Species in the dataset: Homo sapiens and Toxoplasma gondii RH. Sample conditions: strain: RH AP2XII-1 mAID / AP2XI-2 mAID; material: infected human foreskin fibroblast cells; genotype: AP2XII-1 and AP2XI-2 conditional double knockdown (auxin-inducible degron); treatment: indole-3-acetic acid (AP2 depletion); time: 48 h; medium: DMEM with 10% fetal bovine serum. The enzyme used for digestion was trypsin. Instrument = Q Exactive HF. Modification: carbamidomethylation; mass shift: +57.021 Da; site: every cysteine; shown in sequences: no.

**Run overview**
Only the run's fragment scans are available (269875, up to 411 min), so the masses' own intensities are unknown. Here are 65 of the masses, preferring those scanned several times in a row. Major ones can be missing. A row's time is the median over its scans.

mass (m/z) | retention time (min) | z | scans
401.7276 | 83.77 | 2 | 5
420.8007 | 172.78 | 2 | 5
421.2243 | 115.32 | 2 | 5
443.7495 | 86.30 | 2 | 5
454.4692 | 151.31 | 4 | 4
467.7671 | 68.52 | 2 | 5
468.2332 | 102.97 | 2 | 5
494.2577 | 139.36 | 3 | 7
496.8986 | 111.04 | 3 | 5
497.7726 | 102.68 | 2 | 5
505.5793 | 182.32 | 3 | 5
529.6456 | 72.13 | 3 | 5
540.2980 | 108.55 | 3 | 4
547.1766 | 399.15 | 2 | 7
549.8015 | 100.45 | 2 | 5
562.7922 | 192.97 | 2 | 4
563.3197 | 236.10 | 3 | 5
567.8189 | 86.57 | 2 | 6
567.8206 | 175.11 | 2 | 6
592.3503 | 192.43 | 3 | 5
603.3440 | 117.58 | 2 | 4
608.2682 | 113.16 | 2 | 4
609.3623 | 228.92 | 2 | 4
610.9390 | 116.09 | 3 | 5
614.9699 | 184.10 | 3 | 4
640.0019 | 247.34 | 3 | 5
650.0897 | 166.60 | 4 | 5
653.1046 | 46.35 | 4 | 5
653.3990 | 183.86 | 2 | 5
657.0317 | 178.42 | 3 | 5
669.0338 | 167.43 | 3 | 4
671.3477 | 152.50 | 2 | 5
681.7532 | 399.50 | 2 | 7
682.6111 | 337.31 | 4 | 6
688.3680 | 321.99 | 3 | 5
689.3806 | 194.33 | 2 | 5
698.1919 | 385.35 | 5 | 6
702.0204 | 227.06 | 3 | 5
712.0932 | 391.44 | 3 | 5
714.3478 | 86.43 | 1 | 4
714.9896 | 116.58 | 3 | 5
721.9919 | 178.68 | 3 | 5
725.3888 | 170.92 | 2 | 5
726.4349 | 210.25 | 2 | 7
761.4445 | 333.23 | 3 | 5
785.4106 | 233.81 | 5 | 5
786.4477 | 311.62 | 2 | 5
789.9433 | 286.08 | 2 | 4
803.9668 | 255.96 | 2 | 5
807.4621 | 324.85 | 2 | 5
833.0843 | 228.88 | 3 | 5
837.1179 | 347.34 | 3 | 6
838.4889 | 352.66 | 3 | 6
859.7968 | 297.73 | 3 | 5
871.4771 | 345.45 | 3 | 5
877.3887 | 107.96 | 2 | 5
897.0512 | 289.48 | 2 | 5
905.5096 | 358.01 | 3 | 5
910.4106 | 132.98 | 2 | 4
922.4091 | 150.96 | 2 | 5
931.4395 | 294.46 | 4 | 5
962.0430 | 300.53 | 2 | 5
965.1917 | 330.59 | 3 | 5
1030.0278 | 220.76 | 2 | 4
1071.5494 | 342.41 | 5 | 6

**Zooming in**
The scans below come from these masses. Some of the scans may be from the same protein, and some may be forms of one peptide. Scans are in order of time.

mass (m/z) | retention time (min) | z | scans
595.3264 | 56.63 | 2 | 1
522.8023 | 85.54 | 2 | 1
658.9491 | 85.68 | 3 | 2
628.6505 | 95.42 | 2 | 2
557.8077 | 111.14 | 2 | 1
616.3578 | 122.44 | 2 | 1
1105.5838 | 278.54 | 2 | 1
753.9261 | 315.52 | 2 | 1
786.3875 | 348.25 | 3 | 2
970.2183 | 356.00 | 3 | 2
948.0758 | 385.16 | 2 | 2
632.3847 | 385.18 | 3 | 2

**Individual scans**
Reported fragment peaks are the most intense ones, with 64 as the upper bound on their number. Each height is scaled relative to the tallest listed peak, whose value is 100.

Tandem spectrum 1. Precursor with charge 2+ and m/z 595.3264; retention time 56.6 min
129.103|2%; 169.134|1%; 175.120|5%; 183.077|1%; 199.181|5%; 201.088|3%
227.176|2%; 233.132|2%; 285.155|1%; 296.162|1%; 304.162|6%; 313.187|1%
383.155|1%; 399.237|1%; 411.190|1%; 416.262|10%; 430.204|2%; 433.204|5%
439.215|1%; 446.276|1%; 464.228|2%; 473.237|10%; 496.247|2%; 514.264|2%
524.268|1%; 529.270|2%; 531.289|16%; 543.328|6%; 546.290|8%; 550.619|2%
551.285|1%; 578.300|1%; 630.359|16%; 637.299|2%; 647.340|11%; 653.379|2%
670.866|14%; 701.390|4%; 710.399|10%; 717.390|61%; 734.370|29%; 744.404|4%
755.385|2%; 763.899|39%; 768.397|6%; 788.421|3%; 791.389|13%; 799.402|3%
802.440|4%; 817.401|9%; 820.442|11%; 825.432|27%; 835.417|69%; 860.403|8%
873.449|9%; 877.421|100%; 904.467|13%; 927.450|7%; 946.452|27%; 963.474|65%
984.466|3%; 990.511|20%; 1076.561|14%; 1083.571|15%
Assigned peaks: y_1 = 175.120 | y_2 = 304.162 | y_3 = 433.204 | y_4 = 546.290 | y_5 = 647.340 | y_6 = 734.370 | y_7 = 835.417 | y_8 = 963.474 | y_9 = 1076.561 | b_2 = 227.176 | y_7-H2O = 817.401 | y_8-NH3 = 946.452 | y_8-H2O++ = 473.237 | a_2 = 199.181
Candidate peptides:
1. LLQTSTLEER (99%)
Protein: glutamate-5-semialdehyde dehydrogenase (BN1205_017830, B9PHW6, Toxoplasma gondii)
Probable second peptide in the scan: M(ox)LGETRPLESNPGTLR (3+), giving y_4 = 446.276 | y_5 = 543.328 | y_7 = 744.404 | y_8 = 873.449

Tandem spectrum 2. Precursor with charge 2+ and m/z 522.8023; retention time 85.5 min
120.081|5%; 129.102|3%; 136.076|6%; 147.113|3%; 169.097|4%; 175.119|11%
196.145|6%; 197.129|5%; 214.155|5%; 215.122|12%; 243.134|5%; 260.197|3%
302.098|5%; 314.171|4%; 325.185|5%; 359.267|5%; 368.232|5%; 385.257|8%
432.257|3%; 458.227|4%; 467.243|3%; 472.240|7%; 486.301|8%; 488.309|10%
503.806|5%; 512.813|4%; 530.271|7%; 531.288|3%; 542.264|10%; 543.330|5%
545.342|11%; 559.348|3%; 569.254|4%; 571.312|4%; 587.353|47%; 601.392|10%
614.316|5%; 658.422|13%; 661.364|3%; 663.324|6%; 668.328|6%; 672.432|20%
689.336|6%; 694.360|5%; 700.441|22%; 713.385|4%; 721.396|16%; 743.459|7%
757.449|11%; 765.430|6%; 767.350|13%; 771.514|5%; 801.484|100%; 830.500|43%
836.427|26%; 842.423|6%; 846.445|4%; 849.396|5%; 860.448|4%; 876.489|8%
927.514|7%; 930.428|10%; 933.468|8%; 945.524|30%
Assigned peaks: y_1 = 147.113 | y_2 = 260.197 | y_3 = 359.267 | y_4 = 488.309 | y_5 = 601.392 | y_6 = 672.432 | y_7 = 743.459 | y_8 = 830.500 | y_9 = 945.524 | y_1-H2O = 129.102 | y_9-H2O = 927.514 | b_7-H2O = 668.328 | internal ALE = 314.171
Candidate peptides:
1. VDSAALEVLK (99%)
Protein: glutamate-5-semialdehyde dehydrogenase (BN1205_017830, B9PHW6, Toxoplasma gondii)

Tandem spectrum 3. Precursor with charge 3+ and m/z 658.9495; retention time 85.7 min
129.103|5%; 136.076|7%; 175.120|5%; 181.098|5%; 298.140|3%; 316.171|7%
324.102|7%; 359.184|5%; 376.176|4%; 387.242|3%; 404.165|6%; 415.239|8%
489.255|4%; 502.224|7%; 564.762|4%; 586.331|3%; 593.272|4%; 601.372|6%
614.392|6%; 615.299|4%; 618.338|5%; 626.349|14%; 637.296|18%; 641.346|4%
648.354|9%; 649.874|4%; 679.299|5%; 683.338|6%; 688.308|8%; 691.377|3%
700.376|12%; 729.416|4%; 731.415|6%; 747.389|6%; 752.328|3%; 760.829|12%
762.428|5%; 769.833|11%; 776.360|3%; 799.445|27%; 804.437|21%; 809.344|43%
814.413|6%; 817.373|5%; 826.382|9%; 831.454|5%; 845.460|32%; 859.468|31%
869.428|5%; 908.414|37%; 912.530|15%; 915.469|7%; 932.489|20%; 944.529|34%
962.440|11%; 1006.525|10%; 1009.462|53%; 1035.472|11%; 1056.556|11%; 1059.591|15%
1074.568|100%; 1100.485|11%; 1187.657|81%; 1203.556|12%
Assigned peaks: y_1 = 175.120 | y_3++ = 181.098 | y_5 = 637.296 | y_6 = 752.328 | y_7 = 809.344 | y_8 = 908.414 | y_9 = 1009.462 | y_11 = 1203.556 | y_13++ = 688.308 | y_14++ = 769.833 | y_15++ = 826.382 | b_2 = 324.102 | y_10-H2O++ = 564.762 | y_11-H2O++ = 593.272 | y_13-H2O++ = 679.299 | y_14-H2O++ = 760.829 | y_15-H2O++ = 817.373 | imm Y = 136.076
Candidate peptides:
1. YCLYGDGHTVGDFEEGR (99%)
Protein: glutamate-5-semialdehyde dehydrogenase (BN1205_017830, B9PHW6, Toxoplasma gondii)

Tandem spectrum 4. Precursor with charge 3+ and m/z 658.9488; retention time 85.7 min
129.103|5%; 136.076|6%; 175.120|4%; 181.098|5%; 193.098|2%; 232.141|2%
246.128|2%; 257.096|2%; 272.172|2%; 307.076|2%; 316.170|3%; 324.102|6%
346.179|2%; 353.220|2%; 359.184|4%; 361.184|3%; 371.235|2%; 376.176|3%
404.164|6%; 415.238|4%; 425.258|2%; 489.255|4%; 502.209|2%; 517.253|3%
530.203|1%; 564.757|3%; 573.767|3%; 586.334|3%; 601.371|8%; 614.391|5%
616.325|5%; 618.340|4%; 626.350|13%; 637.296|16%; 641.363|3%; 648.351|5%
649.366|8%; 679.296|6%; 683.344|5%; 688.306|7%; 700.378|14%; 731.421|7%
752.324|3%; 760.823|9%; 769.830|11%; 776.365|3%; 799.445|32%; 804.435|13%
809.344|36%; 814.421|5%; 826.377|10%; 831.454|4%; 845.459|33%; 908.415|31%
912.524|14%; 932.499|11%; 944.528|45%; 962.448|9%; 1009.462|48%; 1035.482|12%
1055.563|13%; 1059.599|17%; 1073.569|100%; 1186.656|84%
Same precursor as scan 3 and at about the same time. The peaks in common include that scan's y_5, y_6, y_7, y_8, y_9, y_13++, y_14++ and y_15++.
Assigned peaks: y_1 = 175.120 | y_2 = 232.141 | y_3 = 361.184 | y_3++ = 181.098 | y_5 = 637.296 | y_6 = 752.324 | y_7 = 809.344 | y_8 = 908.415 | y_9 = 1009.462 | y_10++ = 573.767 | y_13++ = 688.306 | y_14++ = 769.830 | y_15++ = 826.377 | b_2 = 324.102 | y_10-H2O++ = 564.757 | y_13-H2O++ = 679.296 | y_14-H2O++ = 760.823 | imm Y = 136.076
Candidate peptides:
1. YCLYGDGHTVGDFEEGR (99%)
Protein: glutamate-5-semialdehyde dehydrogenase (BN1205_017830, B9PHW6, Toxoplasma gondii)

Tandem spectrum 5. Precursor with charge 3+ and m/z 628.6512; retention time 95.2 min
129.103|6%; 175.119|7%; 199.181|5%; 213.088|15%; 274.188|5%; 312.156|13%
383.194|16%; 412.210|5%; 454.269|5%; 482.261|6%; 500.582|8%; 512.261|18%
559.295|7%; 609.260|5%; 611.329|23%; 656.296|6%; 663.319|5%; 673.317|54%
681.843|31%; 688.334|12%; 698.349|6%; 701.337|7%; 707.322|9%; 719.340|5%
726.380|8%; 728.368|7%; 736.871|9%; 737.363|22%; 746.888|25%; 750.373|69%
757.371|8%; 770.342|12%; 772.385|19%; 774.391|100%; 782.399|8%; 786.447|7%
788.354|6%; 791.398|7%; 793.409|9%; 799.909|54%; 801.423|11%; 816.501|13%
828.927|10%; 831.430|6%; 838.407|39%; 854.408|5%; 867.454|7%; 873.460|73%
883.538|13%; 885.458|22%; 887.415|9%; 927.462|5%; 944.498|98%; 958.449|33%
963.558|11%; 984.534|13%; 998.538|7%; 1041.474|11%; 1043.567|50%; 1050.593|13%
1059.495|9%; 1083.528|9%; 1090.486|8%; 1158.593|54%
Assigned peaks: y_1 = 175.119 | y_5 = 559.295 | y_6 = 688.334 | y_7 = 801.423 | y_11++ = 681.843 | y_12++ = 750.373 | y_13++ = 799.909 | b_9 = 1083.528 | b_14++ = 791.398
Candidate peptides:
1. DGLVHFREEIEAANQR (99%)
Protein: glutamate-5-semialdehyde dehydrogenase (BN1205_017830, B9PHW6, Toxoplasma gondii)

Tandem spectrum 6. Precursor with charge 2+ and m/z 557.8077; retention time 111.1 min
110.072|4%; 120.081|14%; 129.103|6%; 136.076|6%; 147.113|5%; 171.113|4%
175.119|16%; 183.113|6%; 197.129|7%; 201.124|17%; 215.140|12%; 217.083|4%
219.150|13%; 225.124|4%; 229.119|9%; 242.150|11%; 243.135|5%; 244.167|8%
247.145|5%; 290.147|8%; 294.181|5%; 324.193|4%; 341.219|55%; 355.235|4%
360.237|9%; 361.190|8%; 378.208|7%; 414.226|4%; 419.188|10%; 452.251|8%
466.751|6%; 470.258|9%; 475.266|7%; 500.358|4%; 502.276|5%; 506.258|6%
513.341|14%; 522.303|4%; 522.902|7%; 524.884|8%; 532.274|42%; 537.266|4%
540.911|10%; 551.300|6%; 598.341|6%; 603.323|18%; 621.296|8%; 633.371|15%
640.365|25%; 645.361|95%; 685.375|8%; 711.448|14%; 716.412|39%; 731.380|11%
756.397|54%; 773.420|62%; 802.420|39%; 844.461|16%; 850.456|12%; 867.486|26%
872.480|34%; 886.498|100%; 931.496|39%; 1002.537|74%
Assigned peaks: y_1 = 175.119 | y_2 = 290.147 | y_3 = 419.188 | y_4 = 532.274 | y_5 = 645.361 | y_6 = 773.420 | y_7 = 886.498 | b_2 = 229.119 | b_4 = 470.258 | y_6-NH3 = 756.397 | y_6-H2O++ = 378.208 | b_3-H2O = 324.193 | b_4-H2O = 452.251 | a_2 = 201.124 | internal VLQ = 341.219 | internal LQL = 355.235
Candidate peptides:
1. EVLQLIEDR (90%)
Protein: glutamate-5-semialdehyde dehydrogenase (BN1205_017830, B9PHW6, Toxoplasma gondii)

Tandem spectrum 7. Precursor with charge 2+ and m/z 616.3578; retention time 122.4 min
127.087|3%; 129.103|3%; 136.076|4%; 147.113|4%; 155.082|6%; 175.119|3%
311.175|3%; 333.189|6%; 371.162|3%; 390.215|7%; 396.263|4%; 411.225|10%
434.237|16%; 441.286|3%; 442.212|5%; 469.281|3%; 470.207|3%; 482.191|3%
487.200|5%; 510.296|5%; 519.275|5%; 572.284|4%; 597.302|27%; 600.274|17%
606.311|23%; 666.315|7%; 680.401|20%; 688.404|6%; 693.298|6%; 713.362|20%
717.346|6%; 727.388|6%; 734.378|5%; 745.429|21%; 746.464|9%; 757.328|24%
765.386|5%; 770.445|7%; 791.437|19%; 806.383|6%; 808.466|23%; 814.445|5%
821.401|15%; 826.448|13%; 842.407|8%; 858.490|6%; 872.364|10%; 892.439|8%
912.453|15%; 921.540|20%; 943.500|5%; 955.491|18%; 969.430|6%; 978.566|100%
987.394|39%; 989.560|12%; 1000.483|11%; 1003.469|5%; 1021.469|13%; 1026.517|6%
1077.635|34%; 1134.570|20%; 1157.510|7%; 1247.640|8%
Assigned peaks: y_1 = 147.113 | y_3 = 411.225 | y_4 = 510.296 | y_6 = 680.401 | y_7 = 808.466 | y_8 = 921.540 | y_9 = 978.566 | y_10 = 1077.635 | b_2 = 155.082 | b_4 = 311.175 | y_1-H2O = 129.103 | y_7-NH3 = 791.437 | a_2 = 127.087 | imm Y = 136.076
Candidate peptides:
1. GPVGLQGLVTYK (99%)
Protein: glutamate-5-semialdehyde dehydrogenase (BN1205_017830, B9PHW6, Toxoplasma gondii)
Probable second peptide in the scan: LDAYHLLEASQSETAAK (3+), giving y_6 = 606.311 | b_6 = 713.362 | y_8 = 821.401 | b_7 = 826.448 | y_9 = 892.439 | b_8 = 955.491 | y_11 = 1134.570

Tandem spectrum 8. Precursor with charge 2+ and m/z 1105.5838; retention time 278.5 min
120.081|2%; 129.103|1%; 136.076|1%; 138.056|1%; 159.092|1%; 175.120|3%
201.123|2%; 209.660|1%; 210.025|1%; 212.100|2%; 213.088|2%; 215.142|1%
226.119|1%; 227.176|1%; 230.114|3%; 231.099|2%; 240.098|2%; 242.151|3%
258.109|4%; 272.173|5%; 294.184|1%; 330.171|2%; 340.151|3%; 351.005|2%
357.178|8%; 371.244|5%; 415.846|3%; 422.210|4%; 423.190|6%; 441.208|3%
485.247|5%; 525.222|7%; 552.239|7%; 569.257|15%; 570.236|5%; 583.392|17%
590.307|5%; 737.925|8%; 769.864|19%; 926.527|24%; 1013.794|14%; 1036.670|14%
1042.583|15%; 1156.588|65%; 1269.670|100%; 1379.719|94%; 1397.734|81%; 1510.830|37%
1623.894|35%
Assigned peaks: y_1 = 175.120 | y_2 = 272.173 | y_3 = 371.244 | y_5 = 583.392 | y_8 = 926.527 | y_10 = 1156.588 | y_11 = 1269.670 | y_12 = 1397.734 | y_13 = 1510.830 | y_14 = 1623.894 | b_2 = 258.109 | b_3 = 357.178 | y_12-H2O = 1379.719 | b_2-H2O = 240.098 | b_3-NH3 = 340.151 | b_5-H2O = 569.257 | b_5-NH3 = 570.236 | a_2 = 230.114 | internal VT = 201.123 | internal TE-H2O = 213.088 | internal LL = 227.176 | internal TE = 231.099 | internal LQ = 242.151
Candidate peptides:
1. QEVTELLQLDDEVDLVVPR (99%)
Protein: glutamate-5-semialdehyde dehydrogenase (BN1205_017830, B9PHW6, Toxoplasma gondii)

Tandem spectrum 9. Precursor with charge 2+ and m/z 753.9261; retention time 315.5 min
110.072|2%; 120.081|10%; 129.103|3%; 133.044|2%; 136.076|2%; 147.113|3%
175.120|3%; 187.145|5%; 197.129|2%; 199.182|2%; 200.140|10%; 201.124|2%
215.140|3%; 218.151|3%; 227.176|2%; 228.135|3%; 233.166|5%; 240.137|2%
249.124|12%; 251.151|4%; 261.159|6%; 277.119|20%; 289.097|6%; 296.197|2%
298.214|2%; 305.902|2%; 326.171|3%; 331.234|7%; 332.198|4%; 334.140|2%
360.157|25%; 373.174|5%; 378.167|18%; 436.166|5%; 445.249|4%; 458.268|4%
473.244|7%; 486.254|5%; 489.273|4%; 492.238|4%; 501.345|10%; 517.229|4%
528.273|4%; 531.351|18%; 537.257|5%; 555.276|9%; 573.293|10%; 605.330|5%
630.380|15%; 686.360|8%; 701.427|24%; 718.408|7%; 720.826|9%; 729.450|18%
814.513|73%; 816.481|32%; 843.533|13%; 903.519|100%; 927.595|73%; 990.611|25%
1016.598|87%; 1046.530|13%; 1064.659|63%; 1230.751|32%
Assigned peaks: y_1 = 147.113 | y_2 = 218.151 | y_3 = 331.234 | y_5 = 531.351 | y_8 = 816.481 | y_9 = 903.519 | y_10 = 1016.598 | y_12 = 1230.751 | b_2 = 277.119 | b_3 = 378.167 | y_1-H2O = 129.103 | y_2-H2O = 200.140 | y_2-NH3 = 201.124 | b_3-H2O = 360.157 | b_4-H2O = 473.244 | a_2 = 249.124 | internal TL-CO = 187.145 | internal TL-H2O = 197.129 | internal LL-CO = 199.182 | internal TL = 215.140 | internal LL = 227.176 | internal LIA = 298.214 | internal SGLD = 373.174 | imm F = 120.081
Candidate peptides:
1. FETLLSGLDSLIAK (99%)
Protein: glutamate-5-semialdehyde dehydrogenase (BN1205_017830, B9PHW6, Toxoplasma gondii)

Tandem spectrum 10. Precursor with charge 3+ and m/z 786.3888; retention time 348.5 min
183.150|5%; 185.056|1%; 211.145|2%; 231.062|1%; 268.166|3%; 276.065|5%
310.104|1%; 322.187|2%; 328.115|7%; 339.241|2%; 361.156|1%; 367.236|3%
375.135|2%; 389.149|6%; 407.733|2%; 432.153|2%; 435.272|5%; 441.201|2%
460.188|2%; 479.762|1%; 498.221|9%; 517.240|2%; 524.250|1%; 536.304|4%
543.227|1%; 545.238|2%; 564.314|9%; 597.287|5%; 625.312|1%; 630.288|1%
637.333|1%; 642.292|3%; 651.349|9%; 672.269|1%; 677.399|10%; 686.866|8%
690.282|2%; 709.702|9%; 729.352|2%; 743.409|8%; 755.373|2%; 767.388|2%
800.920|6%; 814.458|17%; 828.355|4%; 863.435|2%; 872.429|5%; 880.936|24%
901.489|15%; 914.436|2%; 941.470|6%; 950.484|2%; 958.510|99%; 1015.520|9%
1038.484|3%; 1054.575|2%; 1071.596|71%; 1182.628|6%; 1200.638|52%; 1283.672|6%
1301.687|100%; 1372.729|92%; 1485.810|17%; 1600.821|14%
Assigned peaks: y_2 = 322.187 | y_3 = 435.272 | y_4 = 564.314 | y_5 = 677.399 | y_6 = 814.458 | y_6++ = 407.733 | y_7 = 901.489 | y_8 = 958.510 | y_8++ = 479.762 | y_9 = 1071.596 | y_9++ = 536.304 | y_10 = 1200.638 | y_11 = 1301.687 | y_11++ = 651.349 | y_12 = 1372.729 | y_12++ = 686.866 | y_13 = 1485.810 | y_13++ = 743.409 | y_14++ = 800.920 | y_15++ = 880.936 | y_18++ = 1015.520 | y_19+++ = 709.702 | b_2 = 231.062 | b_3 = 328.115 | b_4 = 441.201 | b_5 = 498.221 | b_6 = 597.287 | y_9-NH3 = 1054.575 | y_10-H2O = 1182.628 | y_11-H2O = 1283.672 | y_15-NH3++ = 872.429 | b_3-H2O = 310.104 | internal PL-CO = 183.150 | internal PL = 211.145 | internal PLG = 268.166 | internal CD = 276.065 | internal PLGV = 367.236 | internal VCD = 375.135 | internal CDL = 389.149 | internal GVCD = 432.153 | internal CDLA = 460.188 | internal PLGVCD = 642.292
Candidate peptides:
1. DDPLGVCDLATELGSHLELFR (99%)
Protein: glutamate-5-semialdehyde dehydrogenase (BN1205_017830, B9PHW6, Toxoplasma gondii)

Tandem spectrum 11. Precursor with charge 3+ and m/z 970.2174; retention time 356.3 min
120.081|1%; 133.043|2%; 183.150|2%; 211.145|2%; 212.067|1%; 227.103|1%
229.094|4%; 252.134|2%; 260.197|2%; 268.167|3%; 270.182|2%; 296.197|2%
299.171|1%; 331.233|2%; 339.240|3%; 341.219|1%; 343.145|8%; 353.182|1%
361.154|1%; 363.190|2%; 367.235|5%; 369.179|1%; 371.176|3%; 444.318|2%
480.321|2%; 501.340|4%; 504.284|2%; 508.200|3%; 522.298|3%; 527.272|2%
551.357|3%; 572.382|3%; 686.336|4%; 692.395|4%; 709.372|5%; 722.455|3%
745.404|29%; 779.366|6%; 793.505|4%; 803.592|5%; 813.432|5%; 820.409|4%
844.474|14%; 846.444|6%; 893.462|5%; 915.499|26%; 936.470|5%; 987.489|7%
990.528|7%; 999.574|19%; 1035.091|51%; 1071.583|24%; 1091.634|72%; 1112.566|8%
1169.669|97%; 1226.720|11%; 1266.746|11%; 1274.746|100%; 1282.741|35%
Assigned peaks: y_2 = 260.197 | y_3 = 331.233 | y_4 = 444.318 | y_5 = 501.340 | y_6 = 572.382 | y_13 = 1266.746 | y_19++ = 999.574 | y_20++ = 1035.091 | y_21++ = 1091.634 | y_25++ = 1274.746 | b_3 = 361.154 | b_3-H2O = 343.145 | b_7-H2O = 709.372 | b_15-NH3++ = 813.432 | internal PI-CO = 183.150 | internal PI = 211.145 | internal PE = 227.103 | internal PIG = 268.167 | internal IGV = 270.182 | internal AVQ = 299.171 | internal GVIA = 341.219 | internal PIGV = 367.235 | internal PEAA = 369.179 | internal CPI = 371.176 | internal PIGVI = 480.321 | internal PIGVIA = 551.357 | imm C(cam) = 133.043
Candidate peptides:
1. LSCPIGVIAVIYEARPEAAVQVAGLALK (90%)
Protein: glutamate-5-semialdehyde dehydrogenase (BN1205_017830, B9PHW6, Toxoplasma gondii)

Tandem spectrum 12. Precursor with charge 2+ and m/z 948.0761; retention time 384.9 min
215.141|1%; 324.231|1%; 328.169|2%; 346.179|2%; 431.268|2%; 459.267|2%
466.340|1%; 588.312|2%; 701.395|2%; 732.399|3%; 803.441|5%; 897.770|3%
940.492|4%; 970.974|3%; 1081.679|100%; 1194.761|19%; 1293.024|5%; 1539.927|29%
Assigned peaks: y_10 = 1081.679 | y_11 = 1194.761 | y_14 = 1539.927 | b_6 = 701.395 | a_2 = 215.141 | internal ILP = 324.231 | internal PTF = 346.179
Candidate peptides:
1. EILPTFLPAIISQLALR (60%)
Protein: glutamate-5-semialdehyde dehydrogenase (BN1205_017830, B9PHW6, Toxoplasma gondii), if the peptide is right

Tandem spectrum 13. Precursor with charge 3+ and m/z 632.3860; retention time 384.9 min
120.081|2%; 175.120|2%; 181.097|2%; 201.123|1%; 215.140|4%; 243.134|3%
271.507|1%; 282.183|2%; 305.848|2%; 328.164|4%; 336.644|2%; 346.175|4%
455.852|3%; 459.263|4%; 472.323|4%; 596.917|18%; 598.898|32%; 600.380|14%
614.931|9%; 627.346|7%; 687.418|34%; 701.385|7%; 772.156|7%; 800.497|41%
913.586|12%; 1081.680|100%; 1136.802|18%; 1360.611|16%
Assigned peaks: y_1 = 175.120 | y_4 = 472.323 | y_5 = 600.380 | y_6 = 687.418 | y_7 = 800.497 | y_8 = 913.586 | y_10 = 1081.680 | b_2 = 243.134 | b_6 = 701.385 | a_2 = 215.140 | internal IS = 201.123 | internal LPA = 282.183 | internal PTF-H2O = 328.164 | internal PTF = 346.175 | internal LPTF = 459.263 | internal PTFLPA = 627.346 | imm F = 120.081
Candidate peptides:
1. EILPTFLPAIISQLALR (99%)
Protein: glutamate-5-semialdehyde dehydrogenase (BN1205_017830, B9PHW6, Toxoplasma gondii)

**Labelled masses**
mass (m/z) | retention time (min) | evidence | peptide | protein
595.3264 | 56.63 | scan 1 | LLQTSTLEER | glutamate-5-semialdehyde dehydrogenase (B9PHW6)
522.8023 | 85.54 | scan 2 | VDSAALEVLK | glutamate-5-semialdehyde dehydrogenase (B9PHW6)
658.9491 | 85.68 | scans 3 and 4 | YCLYGDGHTVGDFEEGR | glutamate-5-semialdehyde dehydrogenase (B9PHW6)
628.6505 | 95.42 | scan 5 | DGLVHFREEIEAANQR | glutamate-5-semialdehyde dehydrogenase (B9PHW6)
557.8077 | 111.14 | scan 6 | EVLQLIEDR | glutamate-5-semialdehyde dehydrogenase (B9PHW6)
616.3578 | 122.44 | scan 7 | GPVGLQGLVTYK | glutamate-5-semialdehyde dehydrogenase (B9PHW6)
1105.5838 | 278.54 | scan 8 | QEVTELLQLDDEVDLVVPR | glutamate-5-semialdehyde dehydrogenase (B9PHW6)
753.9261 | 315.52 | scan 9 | FETLLSGLDSLIAK | glutamate-5-semialdehyde dehydrogenase (B9PHW6)
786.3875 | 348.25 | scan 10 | DDPLGVCDLATELGSHLELFR | glutamate-5-semialdehyde dehydrogenase (B9PHW6)
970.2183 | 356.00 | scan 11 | LSCPIGVIAVIYEARPEAAVQVAGLALK | glutamate-5-semialdehyde dehydrogenase (B9PHW6)
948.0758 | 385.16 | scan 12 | EILPTFLPAIISQLALR (uncertain) | glutamate-5-semialdehyde dehydrogenase (B9PHW6), if the peptide is right
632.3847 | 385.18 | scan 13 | EILPTFLPAIISQLALR | glutamate-5-semialdehyde dehydrogenase (B9PHW6)

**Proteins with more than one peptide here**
- Scans 1, 2, 3, 4, 5, 6, 7, 8, 9, 10, 11 and 13: 11 peptides of glutamate-5-semialdehyde dehydrogenase (BN1205_017830, B9PHW6, Toxoplasma gondii). These scans cover residues 60-69, 78-93, 122-184, 223-250, 314-330, 336-345 and 453-481 of its 502 residues. Scan 12 may belong here too.